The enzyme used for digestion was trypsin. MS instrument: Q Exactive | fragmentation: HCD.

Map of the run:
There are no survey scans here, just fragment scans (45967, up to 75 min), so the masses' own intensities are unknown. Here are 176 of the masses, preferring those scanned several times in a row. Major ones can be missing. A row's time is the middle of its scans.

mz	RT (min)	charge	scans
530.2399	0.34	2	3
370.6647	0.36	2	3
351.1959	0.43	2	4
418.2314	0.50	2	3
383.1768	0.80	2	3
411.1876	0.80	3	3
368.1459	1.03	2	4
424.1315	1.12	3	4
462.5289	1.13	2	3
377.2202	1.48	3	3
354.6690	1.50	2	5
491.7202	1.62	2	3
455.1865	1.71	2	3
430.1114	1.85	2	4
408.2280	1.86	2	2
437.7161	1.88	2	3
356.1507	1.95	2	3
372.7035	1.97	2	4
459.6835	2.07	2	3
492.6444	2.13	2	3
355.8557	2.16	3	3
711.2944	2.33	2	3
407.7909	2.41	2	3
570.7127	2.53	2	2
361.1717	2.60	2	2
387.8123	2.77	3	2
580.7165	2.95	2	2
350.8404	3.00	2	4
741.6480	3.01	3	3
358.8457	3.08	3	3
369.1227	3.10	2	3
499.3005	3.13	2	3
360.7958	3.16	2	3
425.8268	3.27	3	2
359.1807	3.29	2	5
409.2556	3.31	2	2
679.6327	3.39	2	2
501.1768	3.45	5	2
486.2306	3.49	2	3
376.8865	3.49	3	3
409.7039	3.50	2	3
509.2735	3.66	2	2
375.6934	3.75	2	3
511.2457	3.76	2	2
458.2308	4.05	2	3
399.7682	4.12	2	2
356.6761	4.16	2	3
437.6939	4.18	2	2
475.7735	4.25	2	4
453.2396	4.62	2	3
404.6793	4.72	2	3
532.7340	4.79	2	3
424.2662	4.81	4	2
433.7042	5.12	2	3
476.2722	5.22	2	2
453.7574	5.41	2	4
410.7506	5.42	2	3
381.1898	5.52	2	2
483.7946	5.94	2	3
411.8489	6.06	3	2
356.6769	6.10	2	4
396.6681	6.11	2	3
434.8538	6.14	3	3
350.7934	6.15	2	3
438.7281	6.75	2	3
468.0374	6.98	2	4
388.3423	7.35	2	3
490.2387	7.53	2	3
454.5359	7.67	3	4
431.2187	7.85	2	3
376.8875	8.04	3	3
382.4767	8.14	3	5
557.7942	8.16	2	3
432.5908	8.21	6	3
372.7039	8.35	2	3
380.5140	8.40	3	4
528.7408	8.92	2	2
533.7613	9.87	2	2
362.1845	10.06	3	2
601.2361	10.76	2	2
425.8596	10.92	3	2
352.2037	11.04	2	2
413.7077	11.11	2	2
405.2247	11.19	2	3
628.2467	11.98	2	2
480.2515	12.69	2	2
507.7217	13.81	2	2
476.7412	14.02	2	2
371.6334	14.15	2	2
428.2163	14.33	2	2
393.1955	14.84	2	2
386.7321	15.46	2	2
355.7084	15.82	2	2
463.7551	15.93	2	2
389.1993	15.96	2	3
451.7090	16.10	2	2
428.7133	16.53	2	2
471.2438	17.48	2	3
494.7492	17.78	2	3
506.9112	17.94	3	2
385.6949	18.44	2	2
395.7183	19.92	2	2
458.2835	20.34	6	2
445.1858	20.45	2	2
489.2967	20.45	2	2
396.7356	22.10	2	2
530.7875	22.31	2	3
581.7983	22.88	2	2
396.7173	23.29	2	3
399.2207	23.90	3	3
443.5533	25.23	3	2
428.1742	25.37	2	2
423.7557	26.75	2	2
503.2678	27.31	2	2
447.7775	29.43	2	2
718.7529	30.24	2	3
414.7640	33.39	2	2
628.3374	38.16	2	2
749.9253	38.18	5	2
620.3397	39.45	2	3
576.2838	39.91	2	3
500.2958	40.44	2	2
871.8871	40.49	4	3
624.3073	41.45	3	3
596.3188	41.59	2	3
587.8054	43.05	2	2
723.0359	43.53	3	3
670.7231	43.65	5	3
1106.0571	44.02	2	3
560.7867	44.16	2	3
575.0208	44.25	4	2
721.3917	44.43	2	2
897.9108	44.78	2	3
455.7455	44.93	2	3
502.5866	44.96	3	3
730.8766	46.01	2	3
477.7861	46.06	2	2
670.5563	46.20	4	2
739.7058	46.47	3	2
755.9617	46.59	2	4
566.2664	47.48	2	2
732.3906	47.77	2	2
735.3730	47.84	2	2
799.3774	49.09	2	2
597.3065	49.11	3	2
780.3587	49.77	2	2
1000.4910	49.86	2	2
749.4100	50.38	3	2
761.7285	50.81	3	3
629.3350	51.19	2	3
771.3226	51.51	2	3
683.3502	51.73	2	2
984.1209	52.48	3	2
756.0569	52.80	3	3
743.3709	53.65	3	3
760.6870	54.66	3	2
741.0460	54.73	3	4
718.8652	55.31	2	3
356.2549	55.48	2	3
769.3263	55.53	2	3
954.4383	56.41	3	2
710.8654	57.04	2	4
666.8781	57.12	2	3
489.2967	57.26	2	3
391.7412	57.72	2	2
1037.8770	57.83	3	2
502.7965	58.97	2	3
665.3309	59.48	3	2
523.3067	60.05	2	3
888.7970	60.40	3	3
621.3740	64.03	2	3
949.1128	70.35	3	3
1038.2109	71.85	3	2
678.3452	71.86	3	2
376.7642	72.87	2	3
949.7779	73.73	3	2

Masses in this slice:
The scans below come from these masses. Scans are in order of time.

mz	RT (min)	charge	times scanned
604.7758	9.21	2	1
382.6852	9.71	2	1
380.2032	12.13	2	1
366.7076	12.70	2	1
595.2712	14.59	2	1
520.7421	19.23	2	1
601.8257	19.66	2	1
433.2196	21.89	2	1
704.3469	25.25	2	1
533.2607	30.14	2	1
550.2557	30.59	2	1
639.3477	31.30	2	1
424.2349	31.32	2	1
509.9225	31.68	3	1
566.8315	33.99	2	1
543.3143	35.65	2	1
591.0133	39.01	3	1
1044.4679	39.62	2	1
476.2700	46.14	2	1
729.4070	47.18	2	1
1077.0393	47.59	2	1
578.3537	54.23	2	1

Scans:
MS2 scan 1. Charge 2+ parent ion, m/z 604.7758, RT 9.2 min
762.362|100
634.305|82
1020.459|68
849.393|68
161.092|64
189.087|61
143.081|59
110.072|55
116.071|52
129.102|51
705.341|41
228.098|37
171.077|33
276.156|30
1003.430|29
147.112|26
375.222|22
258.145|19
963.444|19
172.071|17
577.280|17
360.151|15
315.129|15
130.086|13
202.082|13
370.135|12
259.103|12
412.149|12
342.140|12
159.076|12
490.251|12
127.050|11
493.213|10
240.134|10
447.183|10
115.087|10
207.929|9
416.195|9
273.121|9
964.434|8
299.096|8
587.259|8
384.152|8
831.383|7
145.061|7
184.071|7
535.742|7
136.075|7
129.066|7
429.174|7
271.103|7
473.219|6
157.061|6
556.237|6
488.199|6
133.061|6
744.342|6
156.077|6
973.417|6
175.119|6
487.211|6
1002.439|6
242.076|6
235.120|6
Best match: STGNSGAGSDVEK
Chance of being right: 99%
Peak annotations:
* 147.112 = y(1)
* 276.156 = y(2)
* 375.222 = y(3)
* 490.251 = y(4)
* 577.280 = y(5)
* 634.305 = y(6)
* 705.341 = y(7)
* 762.362 = y(8)
* 849.393 = y(9)
* 963.444 = y(10)
* 1020.459 = y(11)
* 189.087 = b(2)
* 360.151 = b(4)
* 447.183 = b(5)
* 129.102 = y(1)-H2O
* 130.086 = y(1)-NH3
* 258.145 = y(2)-H2O
* 473.219 = y(4)-NH3
* 831.383 = y(9)-H2O
* 416.195 = y(9)-H2O 2+
* 1002.439 = y(11)-H2O
* 1003.430 = y(11)-NH3
* 171.077 = b(2)-H2O
* 228.098 = b(3)-H2O
* 342.140 = b(4)-H2O
* 429.174 = b(5)-H2O
* 161.092 = a(2)
* 127.050 = internal SG-H2O
* 129.066 = internal GA
* 145.061 = internal SG
* 159.076 = internal TG
* 172.071 = internal GN
* 184.071 = internal NS-H2O
* 202.082 = internal NS
* 259.103 = internal GNS
* 273.121 = internal TGN

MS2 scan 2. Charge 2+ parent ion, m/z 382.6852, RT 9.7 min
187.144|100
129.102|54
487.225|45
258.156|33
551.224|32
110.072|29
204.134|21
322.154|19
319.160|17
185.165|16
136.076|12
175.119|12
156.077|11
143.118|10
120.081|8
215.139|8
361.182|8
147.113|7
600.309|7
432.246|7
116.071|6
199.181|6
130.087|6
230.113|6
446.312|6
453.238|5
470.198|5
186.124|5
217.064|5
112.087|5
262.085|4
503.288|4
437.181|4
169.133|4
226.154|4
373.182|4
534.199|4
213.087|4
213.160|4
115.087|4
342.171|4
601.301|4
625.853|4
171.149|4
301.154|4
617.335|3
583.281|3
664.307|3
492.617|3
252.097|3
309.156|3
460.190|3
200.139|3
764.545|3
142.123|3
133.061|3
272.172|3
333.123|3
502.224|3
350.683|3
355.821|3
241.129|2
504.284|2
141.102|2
Best match: M[Oxidation]NALN[Deamidated]GK
Chance of being right: 90%
Peak annotations:
* 147.113 = y(1)
* 204.134 = y(2)
* 319.160 = y(3)
* 432.246 = y(4)
* 503.288 = y(5)
* 262.085 = b(2)
* 333.123 = b(3)
* 129.102 = y(1)-H2O
* 130.087 = y(1)-NH3
* 186.124 = y(2)-H2O
* 350.683 = p-CH4SO 2+

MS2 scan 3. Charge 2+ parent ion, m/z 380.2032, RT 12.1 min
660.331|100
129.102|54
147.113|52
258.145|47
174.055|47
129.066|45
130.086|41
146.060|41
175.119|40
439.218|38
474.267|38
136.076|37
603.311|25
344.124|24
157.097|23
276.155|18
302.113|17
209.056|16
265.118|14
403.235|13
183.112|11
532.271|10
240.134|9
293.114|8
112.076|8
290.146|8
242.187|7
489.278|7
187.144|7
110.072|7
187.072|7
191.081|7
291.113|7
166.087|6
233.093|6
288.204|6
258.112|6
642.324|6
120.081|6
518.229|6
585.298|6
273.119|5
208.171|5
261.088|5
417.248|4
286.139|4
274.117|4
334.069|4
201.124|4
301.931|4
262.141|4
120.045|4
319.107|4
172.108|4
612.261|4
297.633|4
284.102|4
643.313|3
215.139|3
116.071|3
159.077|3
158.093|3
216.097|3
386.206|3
Best match: VGEALDR
Chance of being right: 99%
Peak annotations:
* 175.119 = y(1)
* 290.146 = y(2)
* 474.267 = y(4)
* 603.311 = y(5)
* 660.331 = y(6)
* 157.097 = b(2)
* 286.139 = b(3)
* 158.093 = y(1)-NH3
* 273.119 = y(2)-NH3
* 386.206 = y(3)-NH3
* 642.324 = y(6)-H2O
* 129.102 = a(2)
* 258.145 = a(3)

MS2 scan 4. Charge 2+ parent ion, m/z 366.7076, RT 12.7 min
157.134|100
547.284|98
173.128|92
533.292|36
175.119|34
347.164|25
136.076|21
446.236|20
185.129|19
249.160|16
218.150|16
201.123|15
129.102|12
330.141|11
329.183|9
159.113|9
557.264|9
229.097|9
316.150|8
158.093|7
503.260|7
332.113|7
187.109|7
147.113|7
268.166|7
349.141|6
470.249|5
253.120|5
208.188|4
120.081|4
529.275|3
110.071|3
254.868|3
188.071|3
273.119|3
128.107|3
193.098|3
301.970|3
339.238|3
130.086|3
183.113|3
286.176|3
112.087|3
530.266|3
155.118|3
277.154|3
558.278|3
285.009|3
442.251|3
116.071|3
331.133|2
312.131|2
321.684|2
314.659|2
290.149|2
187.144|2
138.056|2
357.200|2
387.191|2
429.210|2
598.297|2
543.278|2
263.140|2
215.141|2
Best match: AITVGDR at M+1
Chance of being right: 99%
Peak annotations:
* 175.119 = y(1)
* 290.149 = y(2)
* 347.164 = y(3)
* 446.236 = y(4)
* 547.284 = y(5)
* 185.129 = b(2)
* 286.176 = b(3)
* 158.093 = y(1)-NH3
* 273.119 = y(2)-NH3
* 330.141 = y(3)-NH3
* 429.210 = y(4)-NH3
* 529.275 = y(5)-H2O
* 321.684 = y(6)-H2O 2+
* 268.166 = b(3)-H2O
* 157.134 = a(2)
* 357.200 = p-H2O 2+
* 173.128 = internal TV-CO
* 183.113 = internal TV-H2O
* 187.144 = internal IT-CO
* 201.123 = internal TV
* 215.141 = internal IT
* 112.087 = R-NH3 immonium

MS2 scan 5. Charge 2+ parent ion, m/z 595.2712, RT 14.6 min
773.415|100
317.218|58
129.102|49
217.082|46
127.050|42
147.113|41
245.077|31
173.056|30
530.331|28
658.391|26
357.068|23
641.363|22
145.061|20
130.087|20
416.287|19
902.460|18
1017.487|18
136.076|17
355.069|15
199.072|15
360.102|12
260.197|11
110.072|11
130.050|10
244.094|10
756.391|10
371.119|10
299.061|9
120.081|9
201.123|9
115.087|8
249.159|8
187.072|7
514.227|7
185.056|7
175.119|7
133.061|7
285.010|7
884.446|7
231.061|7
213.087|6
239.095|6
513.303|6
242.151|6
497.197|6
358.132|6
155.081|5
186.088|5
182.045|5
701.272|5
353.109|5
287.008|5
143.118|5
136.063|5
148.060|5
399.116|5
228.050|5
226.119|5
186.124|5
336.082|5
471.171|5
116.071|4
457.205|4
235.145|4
Best match: GDN[Deamidated]EDQNVGIK
Chance of being right: 99%
Peak annotations:
* 147.113 = y(1)
* 260.197 = y(2)
* 317.218 = y(3)
* 416.287 = y(4)
* 530.331 = y(5)
* 658.391 = y(6)
* 773.415 = y(7)
* 902.460 = y(8)
* 1017.487 = y(9)
* 173.056 = b(2)
* 129.102 = y(1)-H2O
* 130.087 = y(1)-NH3
* 513.303 = y(5)-NH3
* 641.363 = y(6)-NH3
* 756.391 = y(7)-NH3
* 884.446 = y(8)-H2O
* 399.116 = b(4)-H2O
* 145.061 = a(2)
* 217.082 = internal N[Deamidated]E-CO
* 231.061 = internal DN[Deamidated]
* 244.094 = internal DQ
* 245.077 = internal N[Deamidated]E
* 360.102 = internal DN[Deamidated]E
* 457.205 = internal DQNV

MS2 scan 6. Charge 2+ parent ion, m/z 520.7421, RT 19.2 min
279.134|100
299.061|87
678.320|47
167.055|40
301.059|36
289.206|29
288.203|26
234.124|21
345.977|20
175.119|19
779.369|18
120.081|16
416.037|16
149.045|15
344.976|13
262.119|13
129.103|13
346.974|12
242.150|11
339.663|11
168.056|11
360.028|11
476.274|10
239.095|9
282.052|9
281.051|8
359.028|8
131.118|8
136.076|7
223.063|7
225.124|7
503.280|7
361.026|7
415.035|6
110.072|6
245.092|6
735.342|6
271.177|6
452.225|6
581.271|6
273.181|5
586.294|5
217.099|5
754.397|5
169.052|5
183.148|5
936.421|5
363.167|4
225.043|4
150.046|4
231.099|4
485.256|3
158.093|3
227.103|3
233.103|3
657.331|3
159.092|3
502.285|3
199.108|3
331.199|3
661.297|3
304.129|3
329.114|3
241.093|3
Best match: NFTPENYR
Chance of being right: 99%
Peak annotations:
* 175.119 = y(1)
* 452.225 = y(3)
* 581.271 = y(4)
* 678.320 = y(5)
* 339.663 = y(5) 2+
* 779.369 = y(6)
* 262.119 = b(2)
* 363.167 = b(3)
* 158.093 = y(1)-NH3
* 661.297 = y(5)-NH3
* 245.092 = b(2)-NH3
* 234.124 = a(2)
* 120.081 = F immonium
* 136.076 = Y immonium

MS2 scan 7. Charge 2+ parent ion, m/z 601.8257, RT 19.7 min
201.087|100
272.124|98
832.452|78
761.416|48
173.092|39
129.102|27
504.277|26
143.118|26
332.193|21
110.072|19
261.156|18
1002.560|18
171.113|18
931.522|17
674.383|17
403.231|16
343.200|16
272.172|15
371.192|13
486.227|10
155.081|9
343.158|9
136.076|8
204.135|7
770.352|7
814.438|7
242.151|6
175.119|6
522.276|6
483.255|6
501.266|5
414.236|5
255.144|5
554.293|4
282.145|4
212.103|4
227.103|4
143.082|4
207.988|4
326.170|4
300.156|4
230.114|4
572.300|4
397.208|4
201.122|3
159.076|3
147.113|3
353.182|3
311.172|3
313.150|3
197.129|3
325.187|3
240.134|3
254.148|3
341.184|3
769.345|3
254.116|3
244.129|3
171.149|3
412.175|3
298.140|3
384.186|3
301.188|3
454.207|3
Best match: AEAVASAVTAAGGK
Chance of being right: 99%
Peak annotations:
* 147.113 = y(1)
* 204.135 = y(2)
* 261.156 = y(3)
* 332.193 = y(4)
* 403.231 = y(5)
* 504.277 = y(6)
* 674.383 = y(8)
* 761.416 = y(9)
* 832.452 = y(10)
* 931.522 = y(11)
* 1002.560 = y(12)
* 201.087 = b(2)
* 272.124 = b(3)
* 371.192 = b(4)
* 129.102 = y(1)-H2O
* 814.438 = y(10)-H2O
* 254.116 = b(3)-H2O
* 353.182 = b(4)-H2O
* 173.092 = a(2)
* 244.129 = a(3)
* 343.200 = a(4)
* 143.082 = internal AA
* 143.118 = internal AV-CO
* 159.076 = internal AS
* 171.113 = internal AV
* 201.122 = internal VT
* 212.103 = internal ASA-H2O
* 230.114 = internal ASA
* 242.151 = internal AVA
* 282.145 = internal EAV-H2O
* 300.156 = internal EAV

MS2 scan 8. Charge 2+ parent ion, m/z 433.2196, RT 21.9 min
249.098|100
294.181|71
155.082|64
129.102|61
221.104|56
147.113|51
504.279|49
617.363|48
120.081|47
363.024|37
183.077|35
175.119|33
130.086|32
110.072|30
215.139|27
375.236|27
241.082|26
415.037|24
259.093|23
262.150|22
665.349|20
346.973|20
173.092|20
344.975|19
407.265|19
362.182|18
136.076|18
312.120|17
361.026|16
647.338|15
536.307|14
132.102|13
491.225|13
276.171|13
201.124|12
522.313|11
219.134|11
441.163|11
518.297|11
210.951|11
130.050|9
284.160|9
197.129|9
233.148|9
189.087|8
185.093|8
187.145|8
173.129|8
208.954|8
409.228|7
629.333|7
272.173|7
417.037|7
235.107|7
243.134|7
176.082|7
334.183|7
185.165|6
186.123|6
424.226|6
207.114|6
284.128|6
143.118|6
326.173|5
Best match: EAEEIFK
Chance of being right: 95%
Peak annotations:
* 147.113 = y(1)
* 294.181 = y(2)
* 407.265 = y(3)
* 536.307 = y(4)
* 665.349 = y(5)
* 129.102 = y(1)-H2O
* 130.086 = y(1)-NH3
* 276.171 = y(2)-H2O
* 518.297 = y(4)-H2O
* 647.338 = y(5)-H2O
* 183.077 = b(2)-H2O
* 312.120 = b(3)-H2O
* 441.163 = b(4)-H2O
* 173.092 = a(2)
* 120.081 = F immonium

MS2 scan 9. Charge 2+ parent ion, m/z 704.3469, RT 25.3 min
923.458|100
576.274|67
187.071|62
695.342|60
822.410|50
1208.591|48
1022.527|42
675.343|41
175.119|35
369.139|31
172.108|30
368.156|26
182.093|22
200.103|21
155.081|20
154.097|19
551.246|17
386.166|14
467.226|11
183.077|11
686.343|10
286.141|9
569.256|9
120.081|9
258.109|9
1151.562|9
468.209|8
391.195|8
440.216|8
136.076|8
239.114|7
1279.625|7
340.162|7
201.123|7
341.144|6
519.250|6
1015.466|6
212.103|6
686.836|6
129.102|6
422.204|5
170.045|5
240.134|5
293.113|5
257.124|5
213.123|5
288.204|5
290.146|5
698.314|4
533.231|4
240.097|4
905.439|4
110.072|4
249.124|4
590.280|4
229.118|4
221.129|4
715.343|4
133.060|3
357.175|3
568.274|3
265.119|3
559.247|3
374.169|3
Best match: QAGEVTFVGQTDR
Chance of being right: 99%
Peak annotations:
* 175.119 = y(1)
* 290.146 = y(2)
* 391.195 = y(3)
* 519.250 = y(4)
* 576.274 = y(5)
* 675.343 = y(6)
* 822.410 = y(7)
* 923.458 = y(8)
* 1022.527 = y(9)
* 1151.562 = y(10)
* 1208.591 = y(11)
* 1279.625 = y(12)
* 200.103 = b(2)
* 257.124 = b(3)
* 386.166 = b(4)
* 374.169 = y(3)-NH3
* 559.247 = y(5)-NH3
* 905.439 = y(8)-H2O
* 182.093 = b(2)-H2O
* 183.077 = b(2)-NH3
* 239.114 = b(3)-H2O
* 240.097 = b(3)-NH3
* 368.156 = b(4)-H2O
* 369.139 = b(4)-NH3
* 467.226 = b(5)-H2O
* 468.209 = b(5)-NH3
* 568.274 = b(6)-H2O
* 569.256 = b(6)-NH3
* 715.343 = b(7)-H2O
* 172.108 = a(2)
* 695.342 = p-H2O 2+
* 187.071 = internal GE
* 201.123 = internal VT
* 221.129 = internal TF-CO
* 229.118 = internal EV
* 249.124 = internal TF
* 258.109 = internal AGE
* 286.141 = internal GEV
* 357.175 = internal AGEV
* 120.081 = F immonium

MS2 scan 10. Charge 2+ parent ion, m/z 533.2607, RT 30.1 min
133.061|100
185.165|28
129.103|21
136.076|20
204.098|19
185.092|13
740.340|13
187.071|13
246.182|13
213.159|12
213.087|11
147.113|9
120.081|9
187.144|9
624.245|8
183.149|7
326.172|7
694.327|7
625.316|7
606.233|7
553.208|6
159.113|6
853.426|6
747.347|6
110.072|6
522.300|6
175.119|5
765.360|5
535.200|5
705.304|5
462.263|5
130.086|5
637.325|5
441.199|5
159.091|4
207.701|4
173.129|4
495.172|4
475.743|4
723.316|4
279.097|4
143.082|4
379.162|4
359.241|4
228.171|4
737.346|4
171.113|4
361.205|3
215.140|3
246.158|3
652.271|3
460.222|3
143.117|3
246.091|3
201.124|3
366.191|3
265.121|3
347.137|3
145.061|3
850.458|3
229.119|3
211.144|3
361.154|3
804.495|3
Best match: DPLDYTDVK
Chance of being right: 99%
Peak annotations:
* 147.113 = y(1)
* 246.182 = y(2)
* 361.205 = y(3)
* 462.263 = y(4)
* 625.316 = y(5)
* 740.340 = y(6)
* 853.426 = y(7)
* 475.743 = y(8) 2+
* 213.087 = b(2)
* 326.172 = b(3)
* 441.199 = b(4)
* 705.304 = b(6)
* 129.103 = y(1)-H2O
* 130.086 = y(1)-NH3
* 228.171 = y(2)-H2O
* 723.316 = y(6)-NH3
* 185.092 = a(2)
* 495.172 = internal DYTD
* 136.076 = Y immonium

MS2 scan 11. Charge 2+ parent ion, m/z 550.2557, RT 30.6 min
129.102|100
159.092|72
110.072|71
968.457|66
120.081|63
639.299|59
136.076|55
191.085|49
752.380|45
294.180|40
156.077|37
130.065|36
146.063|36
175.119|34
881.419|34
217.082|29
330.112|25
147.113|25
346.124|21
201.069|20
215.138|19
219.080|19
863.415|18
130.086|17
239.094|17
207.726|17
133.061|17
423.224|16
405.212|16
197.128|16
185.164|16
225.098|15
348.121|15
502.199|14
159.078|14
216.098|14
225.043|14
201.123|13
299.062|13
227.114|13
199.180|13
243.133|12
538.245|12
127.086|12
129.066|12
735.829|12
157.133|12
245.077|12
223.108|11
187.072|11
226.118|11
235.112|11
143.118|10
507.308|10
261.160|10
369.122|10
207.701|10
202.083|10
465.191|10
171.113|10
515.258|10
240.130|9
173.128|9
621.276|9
Best match: MSEITDEFK
Chance of being right: 99%
Peak annotations:
* 147.113 = y(1)
* 294.180 = y(2)
* 423.224 = y(3)
* 538.245 = y(4)
* 639.299 = y(5)
* 752.380 = y(6)
* 881.419 = y(7)
* 968.457 = y(8)
* 219.080 = b(2)
* 348.121 = b(3)
* 129.102 = y(1)-H2O
* 130.086 = y(1)-NH3
* 405.212 = y(3)-H2O
* 621.276 = y(5)-H2O
* 863.415 = y(7)-H2O
* 201.069 = b(2)-H2O
* 330.112 = b(3)-H2O
* 191.085 = a(2)
* 346.124 = internal TDE
* 120.081 = F immonium

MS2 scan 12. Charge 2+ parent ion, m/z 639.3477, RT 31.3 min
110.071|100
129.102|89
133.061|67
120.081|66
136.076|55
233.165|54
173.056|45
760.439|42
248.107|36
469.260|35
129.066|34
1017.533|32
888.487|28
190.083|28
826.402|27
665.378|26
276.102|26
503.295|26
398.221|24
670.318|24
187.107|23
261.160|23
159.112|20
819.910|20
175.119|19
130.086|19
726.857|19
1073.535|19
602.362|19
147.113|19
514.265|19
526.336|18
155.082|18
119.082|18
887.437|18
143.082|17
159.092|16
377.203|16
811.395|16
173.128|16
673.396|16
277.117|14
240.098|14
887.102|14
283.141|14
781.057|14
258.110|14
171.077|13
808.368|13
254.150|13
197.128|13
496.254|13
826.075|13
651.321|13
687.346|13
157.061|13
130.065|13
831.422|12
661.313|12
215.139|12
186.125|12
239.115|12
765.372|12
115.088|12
Best match: IFEQSAVTNIR
Chance of being right: 99%
Peak annotations:
* 175.119 = y(1)
* 503.295 = y(4)
* 602.362 = y(5)
* 673.396 = y(6)
* 760.439 = y(7)
* 888.487 = y(8)
* 1017.533 = y(9)
* 261.160 = b(2)
* 233.165 = a(2)
* 120.081 = F immonium

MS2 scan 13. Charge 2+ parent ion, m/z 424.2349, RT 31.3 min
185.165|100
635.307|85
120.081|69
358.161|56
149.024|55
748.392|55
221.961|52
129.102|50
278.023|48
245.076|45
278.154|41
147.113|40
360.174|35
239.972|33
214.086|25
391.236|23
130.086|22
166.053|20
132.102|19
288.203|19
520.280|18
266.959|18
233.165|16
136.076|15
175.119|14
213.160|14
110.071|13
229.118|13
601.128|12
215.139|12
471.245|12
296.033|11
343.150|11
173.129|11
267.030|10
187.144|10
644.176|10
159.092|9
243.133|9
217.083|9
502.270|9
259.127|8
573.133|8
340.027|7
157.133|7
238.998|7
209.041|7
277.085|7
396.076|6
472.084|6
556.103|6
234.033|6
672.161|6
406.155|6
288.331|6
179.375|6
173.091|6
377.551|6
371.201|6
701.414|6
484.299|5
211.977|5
Best match: VLDELMK
Chance of being right: 95%
Peak annotations:
* 147.113 = y(1)
* 278.154 = y(2)
* 391.236 = y(3)
* 520.280 = y(4)
* 635.307 = y(5)
* 748.392 = y(6)
* 213.160 = b(2)
* 129.102 = y(1)-H2O
* 130.086 = y(1)-NH3
* 502.270 = y(4)-H2O
* 185.165 = a(2)
* 358.161 = internal LDE
* 471.245 = internal LDEL

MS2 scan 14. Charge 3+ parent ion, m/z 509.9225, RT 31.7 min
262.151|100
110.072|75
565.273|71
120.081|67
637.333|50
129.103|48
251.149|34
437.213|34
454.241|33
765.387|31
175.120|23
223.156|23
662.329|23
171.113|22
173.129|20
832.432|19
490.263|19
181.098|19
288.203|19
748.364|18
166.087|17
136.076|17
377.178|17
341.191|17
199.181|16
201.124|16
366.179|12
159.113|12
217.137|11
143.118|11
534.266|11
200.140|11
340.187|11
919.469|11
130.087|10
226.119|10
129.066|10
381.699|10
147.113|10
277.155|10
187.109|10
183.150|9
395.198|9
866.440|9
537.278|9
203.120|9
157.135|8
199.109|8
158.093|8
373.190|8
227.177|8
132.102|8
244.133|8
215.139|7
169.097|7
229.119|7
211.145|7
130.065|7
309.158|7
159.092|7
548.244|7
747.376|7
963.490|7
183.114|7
Best match: HLDAQPTQFLDSR
Chance of being right: 99%
Peak annotations:
* 175.120 = y(1)
* 262.151 = y(2)
* 377.178 = y(3)
* 490.263 = y(4)
* 637.333 = y(5)
* 765.387 = y(6)
* 866.440 = y(7)
* 963.490 = y(8)
* 251.149 = b(2)
* 366.179 = b(3)
* 437.213 = b(4)
* 565.273 = b(5)
* 662.329 = b(6)
* 158.093 = y(1)-NH3
* 747.376 = y(6)-H2O
* 748.364 = y(6)-NH3
* 537.278 = y(9)-H2O 2+
* 548.244 = b(5)-NH3
* 373.190 = b(7)-H2O 2+
* 223.156 = a(2)
* 171.113 = internal PT-CO
* 181.098 = internal PT-H2O
* 199.109 = internal PT
* 201.124 = internal LD-CO
* 226.119 = internal QP
* 229.119 = internal LD
* 110.072 = H immonium
* 120.081 = F immonium

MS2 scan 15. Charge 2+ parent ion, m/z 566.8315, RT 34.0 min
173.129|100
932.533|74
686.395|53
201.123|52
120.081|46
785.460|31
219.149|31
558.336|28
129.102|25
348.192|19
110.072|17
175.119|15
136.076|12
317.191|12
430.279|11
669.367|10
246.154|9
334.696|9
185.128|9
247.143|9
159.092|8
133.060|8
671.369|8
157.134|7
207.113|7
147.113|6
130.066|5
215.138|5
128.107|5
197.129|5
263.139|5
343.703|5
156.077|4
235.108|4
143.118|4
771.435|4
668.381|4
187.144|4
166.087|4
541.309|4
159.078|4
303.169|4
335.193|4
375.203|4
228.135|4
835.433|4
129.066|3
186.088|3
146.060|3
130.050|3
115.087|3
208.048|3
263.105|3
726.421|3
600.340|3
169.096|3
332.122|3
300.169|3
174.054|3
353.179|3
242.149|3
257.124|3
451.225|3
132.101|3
Best match: TVFVQQLAAR
Chance of being right: 99%
Peak annotations:
* 175.119 = y(1)
* 246.154 = y(2)
* 317.191 = y(3)
* 430.279 = y(4)
* 558.336 = y(5)
* 686.395 = y(6)
* 343.703 = y(6) 2+
* 785.460 = y(7)
* 932.533 = y(8)
* 201.123 = b(2)
* 348.192 = b(3)
* 300.169 = y(3)-NH3
* 541.309 = y(5)-NH3
* 669.367 = y(6)-NH3
* 173.129 = a(2)
* 157.134 = internal LA-CO
* 185.128 = internal LA
* 219.149 = internal VF-CO
* 228.135 = internal VQ
* 242.149 = internal QL
* 247.143 = internal VF
* 257.124 = internal QQ
* 375.203 = internal FVQ
* 120.081 = F immonium

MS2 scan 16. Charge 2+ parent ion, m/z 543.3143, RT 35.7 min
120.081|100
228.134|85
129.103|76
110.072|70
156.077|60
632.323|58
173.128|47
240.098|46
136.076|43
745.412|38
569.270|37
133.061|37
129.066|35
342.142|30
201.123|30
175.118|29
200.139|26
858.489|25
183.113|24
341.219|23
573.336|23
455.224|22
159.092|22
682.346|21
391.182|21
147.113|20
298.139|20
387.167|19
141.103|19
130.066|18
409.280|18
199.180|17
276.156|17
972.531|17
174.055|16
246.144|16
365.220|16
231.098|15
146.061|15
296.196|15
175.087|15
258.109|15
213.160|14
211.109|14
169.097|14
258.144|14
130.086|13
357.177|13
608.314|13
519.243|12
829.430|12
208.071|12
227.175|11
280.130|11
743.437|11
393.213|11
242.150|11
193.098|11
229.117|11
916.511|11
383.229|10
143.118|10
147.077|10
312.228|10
Best match: INLILQDEK
Chance of being right: 99%
Peak annotations:
* 147.113 = y(1)
* 276.156 = y(2)
* 391.182 = y(3)
* 519.243 = y(4)
* 632.323 = y(5)
* 745.412 = y(6)
* 858.489 = y(7)
* 972.531 = y(8)
* 228.134 = b(2)
* 341.219 = b(3)
* 129.103 = y(1)-H2O
* 130.086 = y(1)-NH3
* 258.144 = y(2)-H2O
* 211.109 = b(2)-NH3
* 200.139 = a(2)
* 357.177 = internal LQD

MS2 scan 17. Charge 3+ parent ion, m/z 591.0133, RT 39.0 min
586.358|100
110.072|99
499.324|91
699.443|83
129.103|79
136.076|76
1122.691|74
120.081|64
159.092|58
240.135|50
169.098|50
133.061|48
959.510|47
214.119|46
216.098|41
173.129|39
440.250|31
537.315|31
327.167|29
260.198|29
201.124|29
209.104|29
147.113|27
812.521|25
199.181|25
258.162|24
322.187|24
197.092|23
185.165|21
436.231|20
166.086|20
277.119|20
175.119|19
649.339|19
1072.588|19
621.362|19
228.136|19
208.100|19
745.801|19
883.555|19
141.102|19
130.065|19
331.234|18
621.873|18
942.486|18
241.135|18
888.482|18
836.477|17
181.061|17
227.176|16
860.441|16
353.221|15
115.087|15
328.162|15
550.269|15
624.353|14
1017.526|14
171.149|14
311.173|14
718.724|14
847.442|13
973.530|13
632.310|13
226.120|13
Best match: VNNLAHPAAAIISPAALK
Chance of being right: 99%
Peak annotations:
* 147.113 = y(1)
* 260.198 = y(2)
* 331.234 = y(3)
* 499.324 = y(5)
* 586.358 = y(6)
* 699.443 = y(7)
* 812.521 = y(8)
* 883.555 = y(9)
* 1122.691 = y(12)
* 836.477 = y(17) 2+
* 214.119 = b(2)
* 328.162 = b(3)
* 649.339 = b(6)
* 888.482 = b(9)
* 959.510 = b(10)
* 1072.588 = b(11)
* 129.103 = y(1)-H2O
* 621.362 = y(13)-H2O 2+
* 621.873 = y(13)-NH3 2+
* 197.092 = b(2)-NH3
* 632.310 = b(6)-NH3
* 436.231 = b(9)-NH3 2+
* 942.486 = b(10)-NH3
* 141.102 = internal PA-CO
* 169.098 = internal PA
* 173.129 = internal IS-CO
* 199.181 = internal II-CO
* 201.124 = internal IS
* 209.104 = internal AH
* 227.176 = internal II
* 228.136 = internal NL
* 240.135 = internal PAA
* 311.173 = internal PAAA
* 322.187 = internal LAH
* 327.167 = internal SPAA
* 353.221 = internal PAAL
* 110.072 = H immonium

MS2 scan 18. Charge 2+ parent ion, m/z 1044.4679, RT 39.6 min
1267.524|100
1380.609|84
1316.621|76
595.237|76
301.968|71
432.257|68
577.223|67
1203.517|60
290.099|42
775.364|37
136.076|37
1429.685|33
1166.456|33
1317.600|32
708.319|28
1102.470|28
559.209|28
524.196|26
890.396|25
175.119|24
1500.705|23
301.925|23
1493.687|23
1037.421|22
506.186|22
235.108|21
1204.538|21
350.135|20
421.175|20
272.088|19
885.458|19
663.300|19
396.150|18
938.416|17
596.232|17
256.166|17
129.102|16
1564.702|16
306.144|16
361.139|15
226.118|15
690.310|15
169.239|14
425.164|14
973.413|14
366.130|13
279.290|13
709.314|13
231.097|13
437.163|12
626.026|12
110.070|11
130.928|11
Best match: SSDYAAIITEM[Oxidation]DNNDGSLR
Chance of being right: 99%
Peak annotations:
* 175.119 = y(1)
* 432.257 = y(4)
* 775.364 = y(7)
* 890.396 = y(8)
* 1037.421 = y(9)
* 1267.524 = y(11)
* 1380.609 = y(12)
* 1493.687 = y(13)
* 290.099 = b(3)
* 524.196 = b(5)
* 595.237 = b(6)
* 708.319 = b(7)
* 1102.470 = y(10)-CH4SO
* 1203.517 = y(11)-CH4SO
* 1429.685 = y(13)-CH4SO
* 272.088 = b(3)-H2O
* 506.186 = b(5)-H2O
* 577.223 = b(6)-H2O
* 690.310 = b(7)-H2O
* 231.097 = internal TE
* 235.108 = internal YA
* 256.166 = internal AAI
* 306.144 = internal YAA
* 350.135 = internal DYA
* 366.130 = internal SDY
* 136.076 = Y immonium

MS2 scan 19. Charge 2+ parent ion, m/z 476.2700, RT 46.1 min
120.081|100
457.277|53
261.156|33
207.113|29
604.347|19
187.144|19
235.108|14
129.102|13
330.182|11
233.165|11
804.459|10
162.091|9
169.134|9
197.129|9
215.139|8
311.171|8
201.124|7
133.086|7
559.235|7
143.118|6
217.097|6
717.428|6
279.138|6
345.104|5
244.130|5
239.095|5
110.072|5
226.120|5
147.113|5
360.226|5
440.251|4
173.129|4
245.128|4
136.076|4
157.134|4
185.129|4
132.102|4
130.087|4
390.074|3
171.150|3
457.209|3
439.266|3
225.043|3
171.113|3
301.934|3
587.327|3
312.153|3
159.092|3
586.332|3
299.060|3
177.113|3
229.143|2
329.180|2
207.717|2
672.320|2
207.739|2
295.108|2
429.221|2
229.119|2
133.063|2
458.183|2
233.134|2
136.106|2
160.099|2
Best match: FSLFPVNK
Chance of being right: 99%
Peak annotations:
* 147.113 = y(1)
* 261.156 = y(2)
* 360.226 = y(3)
* 457.277 = y(4)
* 229.143 = y(4) 2+
* 604.347 = y(5)
* 717.428 = y(6)
* 804.459 = y(7)
* 235.108 = b(2)
* 129.102 = y(1)-H2O
* 130.087 = y(1)-NH3
* 244.130 = y(2)-NH3
* 439.266 = y(4)-H2O
* 440.251 = y(4)-NH3
* 217.097 = b(2)-H2O
* 330.182 = b(3)-H2O
* 207.113 = a(2)
* 169.134 = internal PV-CO
* 173.129 = internal SL-CO
* 197.129 = internal PV
* 201.124 = internal SL
* 245.128 = internal FP
* 311.171 = internal PVN
* 120.081 = F immonium

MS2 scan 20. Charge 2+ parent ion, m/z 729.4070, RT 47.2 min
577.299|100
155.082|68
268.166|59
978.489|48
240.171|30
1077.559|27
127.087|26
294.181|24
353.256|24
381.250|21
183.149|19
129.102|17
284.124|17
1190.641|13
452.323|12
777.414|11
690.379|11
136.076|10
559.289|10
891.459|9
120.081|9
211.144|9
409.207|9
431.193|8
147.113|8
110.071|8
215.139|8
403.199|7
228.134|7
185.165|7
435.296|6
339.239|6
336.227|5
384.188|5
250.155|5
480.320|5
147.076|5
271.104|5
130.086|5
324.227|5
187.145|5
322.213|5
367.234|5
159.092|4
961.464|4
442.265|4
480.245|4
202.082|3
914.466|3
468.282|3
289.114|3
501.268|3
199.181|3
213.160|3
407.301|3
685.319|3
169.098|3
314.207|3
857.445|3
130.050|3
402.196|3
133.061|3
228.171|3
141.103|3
Best match: GPILVSNSLPADFK
Chance of being right: 99%
Peak annotations:
* 147.113 = y(1)
* 294.181 = y(2)
* 409.207 = y(3)
* 480.245 = y(4)
* 577.299 = y(5)
* 690.379 = y(6)
* 777.414 = y(7)
* 891.459 = y(8)
* 978.489 = y(9)
* 1077.559 = y(10)
* 1190.641 = y(11)
* 155.082 = b(2)
* 268.166 = b(3)
* 381.250 = b(4)
* 480.320 = b(5)
* 129.102 = y(1)-H2O
* 130.086 = y(1)-NH3
* 559.289 = y(5)-H2O
* 961.464 = y(9)-NH3
* 250.155 = b(3)-H2O
* 127.087 = a(2)
* 240.171 = a(3)
* 353.256 = a(4)
* 452.323 = a(5)
* 141.103 = internal PA-CO
* 169.098 = internal PA
* 183.149 = internal PI-CO
* 185.165 = internal LV-CO
* 202.082 = internal SN
* 211.144 = internal PI
* 213.160 = internal LV
* 271.104 = internal SNS-H2O
* 284.124 = internal PAD
* 289.114 = internal SNS
* 324.227 = internal PIL
* 402.196 = internal SNSL
* 431.193 = internal PADF
* 120.081 = F immonium

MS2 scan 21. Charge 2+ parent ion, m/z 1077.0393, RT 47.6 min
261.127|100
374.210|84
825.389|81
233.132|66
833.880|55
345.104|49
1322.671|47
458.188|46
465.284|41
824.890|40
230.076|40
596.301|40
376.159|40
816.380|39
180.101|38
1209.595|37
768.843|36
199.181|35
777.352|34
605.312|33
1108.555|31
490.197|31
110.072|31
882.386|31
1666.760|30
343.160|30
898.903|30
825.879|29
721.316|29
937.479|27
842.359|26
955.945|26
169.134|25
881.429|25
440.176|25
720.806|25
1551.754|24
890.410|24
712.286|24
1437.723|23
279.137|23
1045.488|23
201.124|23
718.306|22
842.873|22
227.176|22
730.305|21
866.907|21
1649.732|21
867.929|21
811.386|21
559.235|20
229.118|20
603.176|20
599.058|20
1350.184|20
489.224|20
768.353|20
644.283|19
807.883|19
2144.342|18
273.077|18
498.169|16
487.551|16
Best match: unassigned

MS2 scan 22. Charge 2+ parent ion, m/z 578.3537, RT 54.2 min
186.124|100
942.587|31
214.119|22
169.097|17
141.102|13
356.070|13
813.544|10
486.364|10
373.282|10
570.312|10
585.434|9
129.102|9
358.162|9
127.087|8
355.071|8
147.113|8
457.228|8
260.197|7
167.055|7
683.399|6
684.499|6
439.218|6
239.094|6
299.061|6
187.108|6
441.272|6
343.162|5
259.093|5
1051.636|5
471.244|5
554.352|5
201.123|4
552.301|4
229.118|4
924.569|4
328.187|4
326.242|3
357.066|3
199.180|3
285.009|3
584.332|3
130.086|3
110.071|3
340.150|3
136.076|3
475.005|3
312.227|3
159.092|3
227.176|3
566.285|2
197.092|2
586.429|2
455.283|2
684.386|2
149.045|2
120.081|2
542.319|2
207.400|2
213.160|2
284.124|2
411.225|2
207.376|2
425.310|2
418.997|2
Best match: NVEEVVLLLK
Chance of being right: 99%
Peak annotations:
* 147.113 = y(1)
* 260.197 = y(2)
* 373.282 = y(3)
* 486.364 = y(4)
* 585.434 = y(5)
* 684.499 = y(6)
* 813.544 = y(7)
* 942.587 = y(8)
* 214.119 = b(2)
* 343.162 = b(3)
* 129.102 = y(1)-H2O
* 130.086 = y(1)-NH3
* 924.569 = y(8)-H2O
* 197.092 = b(2)-NH3
* 186.124 = a(2)
* 199.180 = internal LL-CO
* 201.123 = internal VE-CO
* 213.160 = internal VL
* 227.176 = internal LL
* 229.118 = internal VE
* 259.093 = internal EE
* 312.227 = internal VVL
* 326.242 = internal VLL
* 328.187 = internal EVV
* 340.150 = internal VEE-H2O
* 358.162 = internal VEE
* 425.310 = internal VVLL
* 441.272 = internal EVVL
* 457.228 = internal VEEV

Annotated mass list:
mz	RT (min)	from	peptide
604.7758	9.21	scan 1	STGNSGAGSDVEK
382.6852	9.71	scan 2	M[Oxidation]NALN[Deamidated]GK
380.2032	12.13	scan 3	VGEALDR
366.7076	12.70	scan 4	AITVGDR at M+1
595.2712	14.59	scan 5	GDN[Deamidated]EDQNVGIK
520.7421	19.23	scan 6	NFTPENYR
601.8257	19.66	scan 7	AEAVASAVTAAGGK
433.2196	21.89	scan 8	EAEEIFK
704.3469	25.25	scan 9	QAGEVTFVGQTDR
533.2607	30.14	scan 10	DPLDYTDVK
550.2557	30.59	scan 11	MSEITDEFK
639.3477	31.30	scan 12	IFEQSAVTNIR
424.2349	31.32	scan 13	VLDELMK
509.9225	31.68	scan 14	HLDAQPTQFLDSR
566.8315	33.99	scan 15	TVFVQQLAAR
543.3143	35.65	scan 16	INLILQDEK
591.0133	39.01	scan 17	VNNLAHPAAAIISPAALK
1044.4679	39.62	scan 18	SSDYAAIITEM[Oxidation]DNNDGSLR
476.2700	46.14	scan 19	FSLFPVNK
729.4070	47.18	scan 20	GPILVSNSLPADFK
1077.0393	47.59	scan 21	unassigned
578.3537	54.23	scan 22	NVEEVVLLLK